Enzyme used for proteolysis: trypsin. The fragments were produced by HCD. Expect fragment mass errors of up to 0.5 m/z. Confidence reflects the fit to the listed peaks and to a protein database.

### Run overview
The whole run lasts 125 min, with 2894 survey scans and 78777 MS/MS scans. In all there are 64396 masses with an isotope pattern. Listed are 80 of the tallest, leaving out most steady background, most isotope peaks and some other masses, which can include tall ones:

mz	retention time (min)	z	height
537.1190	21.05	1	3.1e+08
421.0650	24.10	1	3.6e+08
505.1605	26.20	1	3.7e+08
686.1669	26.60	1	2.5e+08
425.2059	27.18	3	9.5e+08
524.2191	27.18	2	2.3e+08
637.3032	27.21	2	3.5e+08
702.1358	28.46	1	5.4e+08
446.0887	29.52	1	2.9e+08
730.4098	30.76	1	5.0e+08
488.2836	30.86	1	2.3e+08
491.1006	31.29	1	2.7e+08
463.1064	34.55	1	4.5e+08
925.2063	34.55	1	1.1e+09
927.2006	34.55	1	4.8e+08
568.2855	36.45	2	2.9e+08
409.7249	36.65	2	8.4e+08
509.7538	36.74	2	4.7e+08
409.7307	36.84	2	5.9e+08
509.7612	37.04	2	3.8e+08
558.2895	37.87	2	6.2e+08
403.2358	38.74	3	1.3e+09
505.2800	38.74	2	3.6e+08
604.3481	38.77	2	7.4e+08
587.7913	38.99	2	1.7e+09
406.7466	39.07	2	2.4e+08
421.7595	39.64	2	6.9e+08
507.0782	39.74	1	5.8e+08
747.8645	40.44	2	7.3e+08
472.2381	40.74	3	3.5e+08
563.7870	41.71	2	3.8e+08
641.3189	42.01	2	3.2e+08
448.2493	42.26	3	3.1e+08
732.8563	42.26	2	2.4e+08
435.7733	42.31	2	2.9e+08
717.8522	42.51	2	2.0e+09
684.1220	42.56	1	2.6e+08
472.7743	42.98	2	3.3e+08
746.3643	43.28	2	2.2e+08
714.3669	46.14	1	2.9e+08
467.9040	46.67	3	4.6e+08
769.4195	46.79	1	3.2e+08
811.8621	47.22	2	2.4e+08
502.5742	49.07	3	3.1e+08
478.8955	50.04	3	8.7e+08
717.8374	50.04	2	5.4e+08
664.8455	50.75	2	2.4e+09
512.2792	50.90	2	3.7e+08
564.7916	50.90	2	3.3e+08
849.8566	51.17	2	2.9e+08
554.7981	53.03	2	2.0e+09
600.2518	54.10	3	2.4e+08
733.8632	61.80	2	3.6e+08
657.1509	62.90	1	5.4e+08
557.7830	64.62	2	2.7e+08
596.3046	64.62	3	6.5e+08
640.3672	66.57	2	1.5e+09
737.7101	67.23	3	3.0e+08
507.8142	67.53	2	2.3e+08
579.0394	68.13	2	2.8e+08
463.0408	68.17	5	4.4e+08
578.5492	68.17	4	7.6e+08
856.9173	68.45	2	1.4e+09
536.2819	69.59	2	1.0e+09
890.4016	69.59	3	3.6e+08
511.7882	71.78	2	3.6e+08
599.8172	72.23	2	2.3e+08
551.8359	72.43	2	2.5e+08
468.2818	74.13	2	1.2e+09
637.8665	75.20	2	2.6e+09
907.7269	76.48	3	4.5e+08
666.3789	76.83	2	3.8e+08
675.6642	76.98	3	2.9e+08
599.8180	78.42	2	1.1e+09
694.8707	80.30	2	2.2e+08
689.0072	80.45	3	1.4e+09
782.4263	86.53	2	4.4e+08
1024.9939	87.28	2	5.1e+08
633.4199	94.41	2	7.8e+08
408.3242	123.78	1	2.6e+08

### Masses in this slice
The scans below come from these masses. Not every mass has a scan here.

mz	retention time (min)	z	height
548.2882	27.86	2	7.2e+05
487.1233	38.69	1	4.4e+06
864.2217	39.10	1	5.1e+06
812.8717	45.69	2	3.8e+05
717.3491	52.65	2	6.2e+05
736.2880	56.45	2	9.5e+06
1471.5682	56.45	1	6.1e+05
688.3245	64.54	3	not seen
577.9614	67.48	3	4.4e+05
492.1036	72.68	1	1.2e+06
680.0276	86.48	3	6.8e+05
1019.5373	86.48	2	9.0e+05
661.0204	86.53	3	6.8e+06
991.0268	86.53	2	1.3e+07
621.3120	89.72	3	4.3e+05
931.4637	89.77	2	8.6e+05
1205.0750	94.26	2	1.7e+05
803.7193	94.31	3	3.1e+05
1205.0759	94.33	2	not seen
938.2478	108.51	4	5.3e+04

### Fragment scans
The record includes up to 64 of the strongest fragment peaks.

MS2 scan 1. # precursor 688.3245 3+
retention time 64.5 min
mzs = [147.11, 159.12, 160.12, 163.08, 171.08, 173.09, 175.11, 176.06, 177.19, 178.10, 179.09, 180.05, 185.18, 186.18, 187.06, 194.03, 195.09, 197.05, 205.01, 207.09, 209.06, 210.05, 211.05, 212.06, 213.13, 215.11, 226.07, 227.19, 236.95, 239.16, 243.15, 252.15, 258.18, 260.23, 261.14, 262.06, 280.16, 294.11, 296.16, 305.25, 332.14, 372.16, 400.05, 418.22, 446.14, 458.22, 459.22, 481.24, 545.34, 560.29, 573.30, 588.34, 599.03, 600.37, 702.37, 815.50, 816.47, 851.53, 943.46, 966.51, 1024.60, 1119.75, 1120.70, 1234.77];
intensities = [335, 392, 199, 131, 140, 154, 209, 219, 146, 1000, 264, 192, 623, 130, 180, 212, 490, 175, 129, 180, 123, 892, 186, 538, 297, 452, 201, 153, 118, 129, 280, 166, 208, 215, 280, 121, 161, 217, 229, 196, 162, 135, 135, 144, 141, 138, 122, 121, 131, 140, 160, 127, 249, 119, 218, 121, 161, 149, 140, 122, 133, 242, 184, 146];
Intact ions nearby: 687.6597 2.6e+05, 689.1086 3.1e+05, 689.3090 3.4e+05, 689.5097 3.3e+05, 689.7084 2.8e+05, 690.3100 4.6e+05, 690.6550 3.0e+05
Assignment: LEESFSHNPC[Carbamidomethyl]LMEAISAK
How sure: probable, 90%
Assignments: y1 147.11 | y4^2 210.05 | a2 215.11 | b2 243.15 | y3 305.25 | b3 372.16 | y4 418.22 | y10^2 560.29 | b5-18 588.34 | y6-18 600.37 | y10 1119.75 | y10+i 1120.70

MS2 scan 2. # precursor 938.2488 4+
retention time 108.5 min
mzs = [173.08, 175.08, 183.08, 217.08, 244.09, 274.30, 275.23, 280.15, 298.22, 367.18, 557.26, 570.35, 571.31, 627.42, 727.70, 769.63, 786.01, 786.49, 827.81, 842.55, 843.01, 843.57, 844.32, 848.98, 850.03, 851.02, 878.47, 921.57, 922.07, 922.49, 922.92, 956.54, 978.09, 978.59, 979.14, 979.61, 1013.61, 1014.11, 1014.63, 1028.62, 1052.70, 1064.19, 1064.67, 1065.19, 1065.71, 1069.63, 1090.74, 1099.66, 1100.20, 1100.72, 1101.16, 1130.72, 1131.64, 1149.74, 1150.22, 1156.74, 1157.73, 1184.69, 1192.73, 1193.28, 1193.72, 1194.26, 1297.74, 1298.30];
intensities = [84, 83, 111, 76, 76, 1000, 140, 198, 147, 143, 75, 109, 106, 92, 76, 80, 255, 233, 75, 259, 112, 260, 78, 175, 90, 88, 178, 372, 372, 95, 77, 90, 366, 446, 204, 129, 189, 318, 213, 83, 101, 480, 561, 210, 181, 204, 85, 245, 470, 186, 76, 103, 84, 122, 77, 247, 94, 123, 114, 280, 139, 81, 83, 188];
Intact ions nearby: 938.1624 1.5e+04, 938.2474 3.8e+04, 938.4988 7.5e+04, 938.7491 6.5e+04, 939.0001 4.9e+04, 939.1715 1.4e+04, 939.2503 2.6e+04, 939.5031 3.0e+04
Assignment: SGESPTANVLLSPLSVATALSALSLGAEQRTESSIHR
How sure: probable, 90%
Assignments: y1 175.08 | b3 274.30 | y9^2 557.26 | y14^2 786.01 | y15^2 842.55 | b9 843.57 | y17^2 921.57 | b10 956.54 | y18^2 978.09 | y19^2 1013.61 | b11-17 1052.70 | y20^2 1064.19 | b11 1069.63 | b23^2 or y21-18^2 1090.74 | y21^2 1099.66 | b12 1156.74 | b12+i 1157.73 | y23^2 1192.73 | y25^2 1297.74

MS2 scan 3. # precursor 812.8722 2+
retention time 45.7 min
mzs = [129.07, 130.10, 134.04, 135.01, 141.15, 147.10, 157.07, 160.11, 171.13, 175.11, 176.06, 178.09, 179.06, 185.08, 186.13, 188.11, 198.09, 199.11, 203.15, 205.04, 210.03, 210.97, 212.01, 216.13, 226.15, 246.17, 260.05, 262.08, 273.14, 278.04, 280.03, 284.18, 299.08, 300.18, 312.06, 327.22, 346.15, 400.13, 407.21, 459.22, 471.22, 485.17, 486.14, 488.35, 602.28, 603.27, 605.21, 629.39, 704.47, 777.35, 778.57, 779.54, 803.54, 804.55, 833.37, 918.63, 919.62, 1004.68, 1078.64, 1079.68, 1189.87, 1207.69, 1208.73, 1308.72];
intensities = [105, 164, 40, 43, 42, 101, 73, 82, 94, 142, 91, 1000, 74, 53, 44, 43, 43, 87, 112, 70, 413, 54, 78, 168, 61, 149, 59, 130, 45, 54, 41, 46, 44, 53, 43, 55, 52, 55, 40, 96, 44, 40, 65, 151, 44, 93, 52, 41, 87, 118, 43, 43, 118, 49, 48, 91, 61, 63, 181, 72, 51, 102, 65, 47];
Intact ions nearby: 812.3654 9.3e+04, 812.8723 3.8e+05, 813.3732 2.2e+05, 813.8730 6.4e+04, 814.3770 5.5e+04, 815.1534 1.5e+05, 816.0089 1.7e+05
Assignment: TTNTEC[Carbamidomethyl]DVTDEIVK
How sure: secure, 99%
Assignments: y1-18 129.07 | y1-17 130.10 | y1 147.10 | a2 175.11 | b2-18 185.08 | b2 203.15 | y2 246.17 | b3-18 299.08 | b3-17 300.18 | b4-18 400.13 | y4 488.35 | y5 603.27 | y6 704.47 | y7 803.54 | y7+i 804.55 | y8 918.63 | y8+i 919.62 | y9 1078.64 | y9+i 1079.68 | y10 1207.69 | y10+i 1208.73 | y11 1308.72

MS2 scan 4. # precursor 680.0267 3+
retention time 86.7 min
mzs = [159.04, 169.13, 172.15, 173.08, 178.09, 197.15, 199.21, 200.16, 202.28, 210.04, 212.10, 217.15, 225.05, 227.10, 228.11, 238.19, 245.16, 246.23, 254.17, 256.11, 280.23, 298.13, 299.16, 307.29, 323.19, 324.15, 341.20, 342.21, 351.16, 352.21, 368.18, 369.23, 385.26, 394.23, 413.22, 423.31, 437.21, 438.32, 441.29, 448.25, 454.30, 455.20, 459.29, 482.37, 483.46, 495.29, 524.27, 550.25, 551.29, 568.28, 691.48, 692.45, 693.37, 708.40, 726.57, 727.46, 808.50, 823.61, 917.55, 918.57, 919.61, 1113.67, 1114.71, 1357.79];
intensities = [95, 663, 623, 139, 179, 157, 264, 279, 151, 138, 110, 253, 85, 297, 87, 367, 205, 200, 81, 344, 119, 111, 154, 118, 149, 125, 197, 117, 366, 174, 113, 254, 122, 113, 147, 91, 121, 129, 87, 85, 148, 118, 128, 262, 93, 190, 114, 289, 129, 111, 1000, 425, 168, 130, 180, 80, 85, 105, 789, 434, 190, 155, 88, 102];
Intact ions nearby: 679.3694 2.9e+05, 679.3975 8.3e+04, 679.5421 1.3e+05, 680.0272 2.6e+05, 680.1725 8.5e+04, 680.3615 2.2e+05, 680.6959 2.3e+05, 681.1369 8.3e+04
Assignment: [Carbamidomethyl]-AAPASILPFPVPEPVTSC[Carbamidomethyl]K
How sure: favoured, 70%
Assignments: a2 172.15 | b2 200.16 | y2 307.29 | b4 368.18 | y3 394.23 | b5-18 437.21 | b9-18^2 454.30 | y8^2 459.29 | y4 495.29 | b6 568.28 | y6 691.48 | y6+i 692.45 | y8 917.55 | y8+i 918.57 | y10 1113.67 | y10+i 1114.71 | y12 1357.79

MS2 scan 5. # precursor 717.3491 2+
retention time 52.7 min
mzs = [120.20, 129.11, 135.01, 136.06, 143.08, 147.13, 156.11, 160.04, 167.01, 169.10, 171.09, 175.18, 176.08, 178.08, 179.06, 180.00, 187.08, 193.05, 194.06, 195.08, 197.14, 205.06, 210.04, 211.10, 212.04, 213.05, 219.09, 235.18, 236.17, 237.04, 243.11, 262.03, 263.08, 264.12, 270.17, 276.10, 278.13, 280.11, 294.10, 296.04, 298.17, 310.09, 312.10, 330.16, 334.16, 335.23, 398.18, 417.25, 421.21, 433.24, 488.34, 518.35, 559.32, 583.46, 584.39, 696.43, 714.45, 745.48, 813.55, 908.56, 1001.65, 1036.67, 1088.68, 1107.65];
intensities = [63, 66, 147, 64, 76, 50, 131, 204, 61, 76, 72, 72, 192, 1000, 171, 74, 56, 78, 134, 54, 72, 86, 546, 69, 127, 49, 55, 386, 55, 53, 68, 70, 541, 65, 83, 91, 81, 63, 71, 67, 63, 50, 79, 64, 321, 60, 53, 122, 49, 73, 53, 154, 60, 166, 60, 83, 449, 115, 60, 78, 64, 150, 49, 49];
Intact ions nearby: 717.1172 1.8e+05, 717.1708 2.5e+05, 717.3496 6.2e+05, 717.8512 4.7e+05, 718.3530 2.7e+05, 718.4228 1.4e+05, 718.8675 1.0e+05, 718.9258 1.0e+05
Assignment: DFAVSTVPVTSSSH
How sure: secure, 99%
Assignments: imm(F) 120.20 | y1 156.11 | a2 235.18 | y2 243.11 | b2 263.08 | y3-18 312.10 | y3 330.16 | b3 334.16 | y4 417.25 | b4 433.24 | y5 518.35 | y7-18 696.43 | y7 714.45 | y8 813.55 | y10 1001.65

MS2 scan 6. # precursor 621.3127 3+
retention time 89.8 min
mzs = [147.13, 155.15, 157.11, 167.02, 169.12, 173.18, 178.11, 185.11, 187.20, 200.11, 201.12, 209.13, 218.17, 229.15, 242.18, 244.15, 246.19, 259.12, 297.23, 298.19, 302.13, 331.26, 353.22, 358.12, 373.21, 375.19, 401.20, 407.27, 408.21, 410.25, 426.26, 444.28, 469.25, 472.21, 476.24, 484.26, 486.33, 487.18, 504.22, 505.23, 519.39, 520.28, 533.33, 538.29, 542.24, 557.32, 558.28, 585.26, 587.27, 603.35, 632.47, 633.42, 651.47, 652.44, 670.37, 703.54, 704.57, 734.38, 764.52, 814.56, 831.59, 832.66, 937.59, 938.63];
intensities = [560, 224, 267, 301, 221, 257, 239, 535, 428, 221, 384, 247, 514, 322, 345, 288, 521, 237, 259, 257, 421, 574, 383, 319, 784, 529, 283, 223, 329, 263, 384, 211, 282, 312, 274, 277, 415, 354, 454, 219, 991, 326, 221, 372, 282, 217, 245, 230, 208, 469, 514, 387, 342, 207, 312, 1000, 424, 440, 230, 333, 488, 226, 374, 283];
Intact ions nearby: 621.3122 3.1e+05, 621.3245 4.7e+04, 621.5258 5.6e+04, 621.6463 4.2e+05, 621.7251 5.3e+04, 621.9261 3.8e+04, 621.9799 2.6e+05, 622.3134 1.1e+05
Assignment: MNEEVMPSIQALGMLAK
How sure: secure, 99%
Assignments: y1 147.13 | y2 or a2 218.17 | b2 246.19 | y3 331.26 | b3 375.19 | y4-18 444.28 | a4 476.24 | b4 504.22 | y5 519.39 | y5+i 520.28 | b5-18 585.26 | b5 603.35 | y6 632.47 | y7 703.54 | y7+i 704.57 | b6 734.38 | y8 831.59 | y8+i 832.66

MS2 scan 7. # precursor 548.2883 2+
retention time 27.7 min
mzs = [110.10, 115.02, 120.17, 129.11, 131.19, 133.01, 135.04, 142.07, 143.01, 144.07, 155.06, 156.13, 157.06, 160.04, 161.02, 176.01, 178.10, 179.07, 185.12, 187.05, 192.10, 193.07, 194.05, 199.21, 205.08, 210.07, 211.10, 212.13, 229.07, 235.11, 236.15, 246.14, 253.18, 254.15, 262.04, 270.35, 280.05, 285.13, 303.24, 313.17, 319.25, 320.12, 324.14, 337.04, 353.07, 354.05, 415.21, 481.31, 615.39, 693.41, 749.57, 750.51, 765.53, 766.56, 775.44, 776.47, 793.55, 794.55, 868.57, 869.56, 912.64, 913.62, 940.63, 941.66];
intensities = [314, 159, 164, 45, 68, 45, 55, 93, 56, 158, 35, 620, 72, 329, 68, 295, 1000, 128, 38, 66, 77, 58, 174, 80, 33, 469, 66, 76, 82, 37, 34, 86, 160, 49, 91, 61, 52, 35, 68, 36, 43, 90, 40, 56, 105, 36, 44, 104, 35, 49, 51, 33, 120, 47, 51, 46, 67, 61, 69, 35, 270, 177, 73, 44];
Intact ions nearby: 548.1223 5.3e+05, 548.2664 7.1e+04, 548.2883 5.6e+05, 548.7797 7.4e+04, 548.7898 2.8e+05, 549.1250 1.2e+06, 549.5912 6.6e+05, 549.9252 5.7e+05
Assignment: IRPNPNTFH
How sure: probable, 95%
Assignments: imm(H) 110.10 | imm(F) 120.17 | y1 156.13 | b2-17 253.18 | b2 270.35 | y2-18 285.13 | y2 303.24 | b4 481.31 | y5 615.39 | a7 765.53 | b7-18 775.44 | b7 793.55 | b8 940.63 | b8+i 941.66

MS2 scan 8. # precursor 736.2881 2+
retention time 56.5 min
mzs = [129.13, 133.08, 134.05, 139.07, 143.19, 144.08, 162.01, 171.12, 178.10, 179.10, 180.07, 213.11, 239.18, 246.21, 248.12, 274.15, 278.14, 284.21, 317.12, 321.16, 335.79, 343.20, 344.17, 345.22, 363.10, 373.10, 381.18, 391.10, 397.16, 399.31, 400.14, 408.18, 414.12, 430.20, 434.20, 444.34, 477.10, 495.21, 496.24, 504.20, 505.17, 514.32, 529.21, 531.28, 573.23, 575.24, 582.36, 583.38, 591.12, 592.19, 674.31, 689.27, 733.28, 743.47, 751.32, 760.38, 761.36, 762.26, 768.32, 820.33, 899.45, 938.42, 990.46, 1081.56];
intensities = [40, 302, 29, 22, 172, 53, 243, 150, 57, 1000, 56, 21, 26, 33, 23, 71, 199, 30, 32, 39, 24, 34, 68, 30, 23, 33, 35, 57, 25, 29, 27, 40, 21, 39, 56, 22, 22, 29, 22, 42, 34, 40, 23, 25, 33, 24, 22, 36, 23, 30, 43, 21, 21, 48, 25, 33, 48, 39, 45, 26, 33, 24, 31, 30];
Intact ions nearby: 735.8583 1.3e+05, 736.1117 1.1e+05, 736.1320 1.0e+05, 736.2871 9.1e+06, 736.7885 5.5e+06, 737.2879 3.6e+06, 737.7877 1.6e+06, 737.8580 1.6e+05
Assignment: AVLDDC[Carbamidomethyl]SC[Carbamidomethyl]C[Carbamidomethyl]LVC[Carbamidomethyl]
How sure: secure, 99%
Assignments: a2 143.19 | y1-17 162.01 | b2 171.12 | y1 179.10 | y2 278.14 | b3 284.21 | b4-18 381.18 | b4 399.31 | b5 514.32 | b6 674.31 | b7 761.36

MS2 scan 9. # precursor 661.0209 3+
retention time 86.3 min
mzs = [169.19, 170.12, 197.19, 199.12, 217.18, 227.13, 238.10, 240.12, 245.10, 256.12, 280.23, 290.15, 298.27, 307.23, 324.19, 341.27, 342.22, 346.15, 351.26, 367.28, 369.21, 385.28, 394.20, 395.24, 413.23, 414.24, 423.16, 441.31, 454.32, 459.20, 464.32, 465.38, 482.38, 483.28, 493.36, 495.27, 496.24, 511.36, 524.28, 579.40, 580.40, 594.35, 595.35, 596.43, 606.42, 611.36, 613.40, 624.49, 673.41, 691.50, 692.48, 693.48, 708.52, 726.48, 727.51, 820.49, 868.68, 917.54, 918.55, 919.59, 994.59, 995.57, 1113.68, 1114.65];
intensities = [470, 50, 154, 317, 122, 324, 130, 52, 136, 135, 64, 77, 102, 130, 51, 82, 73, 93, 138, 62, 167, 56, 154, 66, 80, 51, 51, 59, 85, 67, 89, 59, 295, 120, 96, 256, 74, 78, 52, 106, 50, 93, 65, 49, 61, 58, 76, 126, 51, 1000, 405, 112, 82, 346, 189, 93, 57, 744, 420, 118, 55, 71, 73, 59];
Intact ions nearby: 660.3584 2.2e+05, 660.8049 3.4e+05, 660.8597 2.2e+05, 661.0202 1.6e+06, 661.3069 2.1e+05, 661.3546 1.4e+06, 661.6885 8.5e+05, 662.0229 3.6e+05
Assignment: AAPASILPFPVPEPVTSC[Carbamidomethyl]K
How sure: secure, 99%
Assignments: b3 240.12 | y2-17 290.15 | y2 307.23 | y3 394.20 | y8^2 459.20 | b6-18 493.36 | y4 495.27 | y4+i 496.24 | b6 511.36 | y5 594.35 | b7-18 606.42 | b7 624.49 | y6-18 673.41 | y6 691.50 | y6+i 692.48 | y7 820.49 | b9 868.68 | y8 917.54 | y8+i 918.55 | y10 1113.68 | y10+i 1114.65

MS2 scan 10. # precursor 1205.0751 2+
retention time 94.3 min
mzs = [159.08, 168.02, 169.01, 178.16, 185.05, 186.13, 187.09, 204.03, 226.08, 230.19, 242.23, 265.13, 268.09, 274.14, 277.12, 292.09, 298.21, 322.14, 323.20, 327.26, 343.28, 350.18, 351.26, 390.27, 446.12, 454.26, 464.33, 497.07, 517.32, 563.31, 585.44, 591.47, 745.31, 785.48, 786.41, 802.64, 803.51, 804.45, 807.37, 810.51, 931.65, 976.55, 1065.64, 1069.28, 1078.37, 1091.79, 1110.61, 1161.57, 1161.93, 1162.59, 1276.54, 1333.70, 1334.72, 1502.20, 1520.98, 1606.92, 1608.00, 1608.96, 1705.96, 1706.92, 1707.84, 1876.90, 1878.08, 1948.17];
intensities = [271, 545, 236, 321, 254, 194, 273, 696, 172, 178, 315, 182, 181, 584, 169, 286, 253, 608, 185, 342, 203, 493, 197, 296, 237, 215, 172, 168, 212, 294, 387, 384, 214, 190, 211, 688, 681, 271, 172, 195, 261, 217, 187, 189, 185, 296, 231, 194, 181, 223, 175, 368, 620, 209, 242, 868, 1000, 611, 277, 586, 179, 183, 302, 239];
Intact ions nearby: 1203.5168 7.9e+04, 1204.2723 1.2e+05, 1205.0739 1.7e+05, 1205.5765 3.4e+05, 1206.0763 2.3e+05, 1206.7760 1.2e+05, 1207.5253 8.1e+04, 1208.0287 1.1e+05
Assignment: WYLAGIVSWGDAC[Carbamidomethyl]GAPNRPGVY
How sure: probable, 90%
Assignments: a2 322.14 | b2 350.18 | a5 563.31 | y5 or b5 591.47 | b7-18 or y7-17 785.48 | y7 802.64 | y11 1161.57 | y12 1276.54 | y13 1333.70 | y15 1606.92 | b15 1608.00 | b15+i 1608.96 | y16 1705.96

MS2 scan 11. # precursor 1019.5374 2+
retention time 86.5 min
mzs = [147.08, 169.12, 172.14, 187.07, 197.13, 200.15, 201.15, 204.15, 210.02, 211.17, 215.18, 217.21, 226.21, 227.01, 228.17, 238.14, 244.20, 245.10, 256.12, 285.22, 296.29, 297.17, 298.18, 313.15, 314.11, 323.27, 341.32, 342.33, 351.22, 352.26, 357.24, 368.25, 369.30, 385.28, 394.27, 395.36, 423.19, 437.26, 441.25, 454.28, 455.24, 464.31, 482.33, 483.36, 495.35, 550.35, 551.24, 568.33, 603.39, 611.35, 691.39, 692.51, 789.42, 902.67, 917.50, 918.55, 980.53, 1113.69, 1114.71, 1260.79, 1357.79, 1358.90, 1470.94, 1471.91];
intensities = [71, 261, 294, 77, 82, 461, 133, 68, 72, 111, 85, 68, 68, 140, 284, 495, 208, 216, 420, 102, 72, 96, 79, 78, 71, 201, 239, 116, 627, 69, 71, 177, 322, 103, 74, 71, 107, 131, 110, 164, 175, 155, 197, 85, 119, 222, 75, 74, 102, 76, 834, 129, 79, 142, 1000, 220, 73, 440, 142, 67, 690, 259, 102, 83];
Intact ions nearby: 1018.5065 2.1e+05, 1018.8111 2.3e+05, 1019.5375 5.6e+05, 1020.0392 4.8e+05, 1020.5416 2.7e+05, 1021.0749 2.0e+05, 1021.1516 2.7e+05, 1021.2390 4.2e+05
Relative to scan 9, the neutral mass is about 57.02 Da heavier. Shared peaks include scan 9's y3, y4, y6, y8 and y10. Shifted by that mass: that scan's b3 to 297.17, b6 to 568.33.
Assignment: [Carbamidomethyl]-AAPASILPFPVPEPVTSC[Carbamidomethyl]K
How sure: uncertain, 60%
Assignments: y1 147.08 | a2 172.14 | b2 200.15 | b3 297.17 | b4 368.25 | y3 394.27 | b5-18 437.26 | b5 455.24 | y4 495.35 | b6-18 550.35 | b6-18+i 551.24 | b6 568.33 | y6 691.39 | y6+i 692.51 | y8 917.50 | y8+i 918.55 | y10 1113.69 | y10+i 1114.71 | y11 1260.79 | y12 1357.79 | y12+i 1358.90 | y13 1470.94 | y13+i 1471.91

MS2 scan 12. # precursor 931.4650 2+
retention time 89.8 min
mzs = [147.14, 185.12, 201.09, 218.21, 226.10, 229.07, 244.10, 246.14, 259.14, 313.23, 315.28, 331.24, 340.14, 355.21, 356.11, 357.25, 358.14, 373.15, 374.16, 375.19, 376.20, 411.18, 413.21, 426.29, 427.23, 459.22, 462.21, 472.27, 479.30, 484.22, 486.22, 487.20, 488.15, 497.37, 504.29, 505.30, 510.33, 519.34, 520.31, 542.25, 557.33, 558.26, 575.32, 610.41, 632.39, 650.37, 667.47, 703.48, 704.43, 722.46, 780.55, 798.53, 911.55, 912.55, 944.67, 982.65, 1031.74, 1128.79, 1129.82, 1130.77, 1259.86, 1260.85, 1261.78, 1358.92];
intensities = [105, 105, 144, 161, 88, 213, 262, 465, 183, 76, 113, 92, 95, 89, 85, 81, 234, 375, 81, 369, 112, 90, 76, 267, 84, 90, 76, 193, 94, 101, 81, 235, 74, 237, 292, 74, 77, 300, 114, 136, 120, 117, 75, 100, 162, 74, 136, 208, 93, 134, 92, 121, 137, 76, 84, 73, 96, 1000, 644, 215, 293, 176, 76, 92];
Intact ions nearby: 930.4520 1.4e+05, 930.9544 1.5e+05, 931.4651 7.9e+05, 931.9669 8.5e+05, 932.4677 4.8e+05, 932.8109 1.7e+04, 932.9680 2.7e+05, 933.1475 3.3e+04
The same neutral mass as scan 6, in a different charge state and at about the same time. The peaks in common include that scan's b2, b3, b4, y1, y3, y5, y6 and y7.
Assignment: MNEEVMPSIQALGMLAK
How sure: secure, 99%
Assignments: y1 147.14 | y2-17 201.09 | y2 218.21 | b2-17 229.07 | b2 246.14 | y3-18 313.23 | y3 331.24 | b3-17 358.14 | b3 375.19 | b3+i 376.20 | y4 462.21 | b4-18 486.22 | b4-17 487.20 | b4-17+i 488.15 | b4 504.29 | b4+i 505.30 | y5 519.34 | y5+i 520.31 | a5 575.32 | y6 632.39 | y7 703.48 | y7+i 704.43 | y9 944.67 | y10 1031.74 | y11 1128.79 | y11+i 1129.82 | y12 1259.86 | y12+i 1260.85 | y13 1358.92

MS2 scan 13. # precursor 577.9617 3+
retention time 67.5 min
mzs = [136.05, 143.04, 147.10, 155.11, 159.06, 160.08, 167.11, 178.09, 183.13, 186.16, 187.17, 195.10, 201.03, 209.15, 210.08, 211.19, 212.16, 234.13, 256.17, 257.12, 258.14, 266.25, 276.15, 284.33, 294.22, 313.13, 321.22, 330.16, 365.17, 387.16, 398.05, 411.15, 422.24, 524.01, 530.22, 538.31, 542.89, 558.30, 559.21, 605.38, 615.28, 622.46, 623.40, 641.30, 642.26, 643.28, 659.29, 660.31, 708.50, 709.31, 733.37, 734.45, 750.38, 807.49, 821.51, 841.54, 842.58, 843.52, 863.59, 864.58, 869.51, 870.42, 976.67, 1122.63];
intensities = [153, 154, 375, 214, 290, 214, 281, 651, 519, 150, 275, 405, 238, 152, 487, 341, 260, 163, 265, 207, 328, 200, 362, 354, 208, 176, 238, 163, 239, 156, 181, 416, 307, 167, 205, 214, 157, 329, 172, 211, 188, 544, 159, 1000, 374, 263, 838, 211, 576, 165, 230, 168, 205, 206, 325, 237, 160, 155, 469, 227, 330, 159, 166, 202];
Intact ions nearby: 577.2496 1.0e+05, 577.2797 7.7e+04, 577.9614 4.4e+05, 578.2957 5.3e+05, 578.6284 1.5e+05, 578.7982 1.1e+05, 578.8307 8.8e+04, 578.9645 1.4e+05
Assignment: HGSEFTPLLQAEFQK
How sure: secure, 99%
Assignments: y1 147.10 | a2 167.11 | b2 195.10 | y2-17 258.14 | y4^2 276.15 | b6^2 330.16 | b4 411.15 | y3 422.24 | a5 530.22 | b5 558.30 | y5 622.46 | y5+i 623.40 | b6-18 641.30 | b6-18+i 642.26 | b6 659.29 | b6+i 660.31 | y6-17 733.37 | y6 750.38 | y7 863.59 | y7+i 864.58 | b8 869.51 | b8+i 870.42 | y8 976.67

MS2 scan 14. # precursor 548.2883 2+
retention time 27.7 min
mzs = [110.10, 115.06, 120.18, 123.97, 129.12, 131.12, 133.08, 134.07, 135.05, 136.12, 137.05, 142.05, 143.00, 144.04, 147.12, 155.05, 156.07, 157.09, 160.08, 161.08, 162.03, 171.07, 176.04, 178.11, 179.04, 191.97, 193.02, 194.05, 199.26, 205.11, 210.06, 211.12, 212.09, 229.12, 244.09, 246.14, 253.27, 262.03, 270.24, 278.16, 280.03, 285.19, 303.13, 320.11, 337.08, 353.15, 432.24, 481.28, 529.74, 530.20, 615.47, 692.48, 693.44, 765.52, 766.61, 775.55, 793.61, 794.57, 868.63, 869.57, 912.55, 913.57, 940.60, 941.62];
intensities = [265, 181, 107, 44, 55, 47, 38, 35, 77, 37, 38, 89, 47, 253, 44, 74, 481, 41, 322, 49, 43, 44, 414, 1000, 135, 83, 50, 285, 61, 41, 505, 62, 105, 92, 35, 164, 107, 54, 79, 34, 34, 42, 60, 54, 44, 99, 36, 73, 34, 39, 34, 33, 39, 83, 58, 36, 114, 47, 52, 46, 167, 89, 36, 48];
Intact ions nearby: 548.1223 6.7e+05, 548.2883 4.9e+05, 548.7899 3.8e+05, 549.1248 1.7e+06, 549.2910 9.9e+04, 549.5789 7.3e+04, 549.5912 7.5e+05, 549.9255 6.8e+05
The same precursor as scan 7 and at about the same time. The peaks in common include that scan's b2, b4, b7, b8, y1, y2 and y5.
Assignment: IRPNPNTFH
How sure: favoured, 65%
Assignments: imm(H) 110.10 | imm(F) 120.18 | y1 156.07 | b2-17 253.27 | b2 270.24 | y2-18 285.19 | y2 303.13 | b4 481.28 | y5 615.47 | b6 692.48 | a7 765.52 | b7-18 775.55 | b7 793.61 | b7+i 794.57 | a8 912.55 | b8 940.60

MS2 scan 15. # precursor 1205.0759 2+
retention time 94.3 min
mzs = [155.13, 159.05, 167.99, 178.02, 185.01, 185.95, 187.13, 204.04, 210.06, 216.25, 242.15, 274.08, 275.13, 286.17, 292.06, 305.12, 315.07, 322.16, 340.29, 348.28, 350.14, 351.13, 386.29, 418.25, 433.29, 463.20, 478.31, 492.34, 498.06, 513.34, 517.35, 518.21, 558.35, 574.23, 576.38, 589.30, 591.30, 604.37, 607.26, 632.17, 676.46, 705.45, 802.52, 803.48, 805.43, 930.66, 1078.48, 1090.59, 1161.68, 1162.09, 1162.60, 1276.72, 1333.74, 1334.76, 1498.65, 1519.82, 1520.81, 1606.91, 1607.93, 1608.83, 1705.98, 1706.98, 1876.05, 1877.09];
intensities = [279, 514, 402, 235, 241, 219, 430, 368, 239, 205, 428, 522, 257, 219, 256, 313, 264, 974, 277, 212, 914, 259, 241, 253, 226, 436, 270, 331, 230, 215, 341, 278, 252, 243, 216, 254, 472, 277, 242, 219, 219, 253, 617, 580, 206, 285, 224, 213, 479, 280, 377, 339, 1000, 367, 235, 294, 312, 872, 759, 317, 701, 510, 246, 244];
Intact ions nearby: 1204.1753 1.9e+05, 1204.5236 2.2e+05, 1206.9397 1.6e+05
Same precursor as scan 10 and at about the same time. The peaks in common include that scan's b2, y7, y11, y12, y13, y15 and y16.
Assignment: WYLAGIVSWGDAC[Carbamidomethyl]GAPNRPGVY
How sure: secure, 99%
Assignments: a2 322.16 | b2 350.14 | b2+i 351.13 | b3 463.20 | y5 or b5 591.30 | a6 676.46 | y6 705.45 | y7 802.52 | y9 930.66 | y10 1090.59 | y11 1161.68 | y12 1276.72 | y13 1333.74 | y13+i 1334.76 | y14 1519.82 | y14+i 1520.81 | y15 1606.91 | y16 1705.98 | y16+i 1706.98 | y18 1876.05 | y18+i 1877.09

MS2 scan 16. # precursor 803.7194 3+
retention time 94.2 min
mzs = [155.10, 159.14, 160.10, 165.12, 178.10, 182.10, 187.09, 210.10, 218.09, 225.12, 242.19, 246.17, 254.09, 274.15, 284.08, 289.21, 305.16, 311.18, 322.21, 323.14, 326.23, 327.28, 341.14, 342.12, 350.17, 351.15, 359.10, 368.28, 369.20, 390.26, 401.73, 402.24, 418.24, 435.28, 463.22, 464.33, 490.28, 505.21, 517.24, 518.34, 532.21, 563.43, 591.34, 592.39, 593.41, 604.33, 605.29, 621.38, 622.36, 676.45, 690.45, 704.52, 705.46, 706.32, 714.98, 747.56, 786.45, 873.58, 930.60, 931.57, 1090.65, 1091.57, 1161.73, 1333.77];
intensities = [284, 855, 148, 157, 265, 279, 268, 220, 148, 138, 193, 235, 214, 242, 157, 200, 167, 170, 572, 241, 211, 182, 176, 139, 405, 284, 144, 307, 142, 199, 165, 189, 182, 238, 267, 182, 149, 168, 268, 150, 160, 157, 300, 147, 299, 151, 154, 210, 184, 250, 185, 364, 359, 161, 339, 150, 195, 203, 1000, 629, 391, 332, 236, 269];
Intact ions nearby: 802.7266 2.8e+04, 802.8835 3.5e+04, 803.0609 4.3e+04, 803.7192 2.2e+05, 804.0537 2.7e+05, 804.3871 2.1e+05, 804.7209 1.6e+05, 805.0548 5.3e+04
Same neutral mass as scan 10, in a different charge state and at about the same time. Recurring here: scan 10's b2, y11 and y13.
Assignment: WYLAGIVSWGDAC[Carbamidomethyl]GAPNRPGVY
How sure: secure, 99%
Assignments: imm(W) 159.14 | y1 182.10 | a2 322.21 | b2 350.17 | y7^2 401.73 | y4 435.28 | b3 463.22 | y5 or b5 591.34 | a6 676.45 | b6 704.52 | y6 705.46 | y6+i 706.32 | y8 873.58 | y9 930.60 | y9+i 931.57 | y10 1090.65 | y10+i 1091.57 | y11 1161.73 | y13 1333.77

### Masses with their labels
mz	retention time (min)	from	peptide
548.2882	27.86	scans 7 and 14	IRPNPNTFH
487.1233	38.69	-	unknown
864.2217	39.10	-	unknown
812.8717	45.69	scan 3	TTNTEC[Carbamidomethyl]DVTDEIVK
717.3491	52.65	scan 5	DFAVSTVPVTSSSH
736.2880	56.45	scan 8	AVLDDC[Carbamidomethyl]SC[Carbamidomethyl]C[Carbamidomethyl]LVC[Carbamidomethyl]
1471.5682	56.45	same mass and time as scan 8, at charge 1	AVLDDC[Carbamidomethyl]SC[Carbamidomethyl]C[Carbamidomethyl]LVC[Carbamidomethyl]
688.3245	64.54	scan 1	LEESFSHNPC[Carbamidomethyl]LMEAISAK
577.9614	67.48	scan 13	HGSEFTPLLQAEFQK
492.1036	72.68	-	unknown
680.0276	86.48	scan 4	[Carbamidomethyl]-AAPASILPFPVPEPVTSC[Carbamidomethyl]K (uncertain)
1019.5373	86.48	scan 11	[Carbamidomethyl]-AAPASILPFPVPEPVTSC[Carbamidomethyl]K (uncertain)
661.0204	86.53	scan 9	AAPASILPFPVPEPVTSC[Carbamidomethyl]K
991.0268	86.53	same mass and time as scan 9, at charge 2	AAPASILPFPVPEPVTSC[Carbamidomethyl]K
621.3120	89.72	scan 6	MNEEVMPSIQALGMLAK
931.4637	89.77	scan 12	MNEEVMPSIQALGMLAK
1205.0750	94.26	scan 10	WYLAGIVSWGDAC[Carbamidomethyl]GAPNRPGVY
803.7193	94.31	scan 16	WYLAGIVSWGDAC[Carbamidomethyl]GAPNRPGVY
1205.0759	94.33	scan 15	WYLAGIVSWGDAC[Carbamidomethyl]GAPNRPGVY
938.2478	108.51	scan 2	SGESPTANVLLSPLSVATALSALSLGAEQRTESSIHR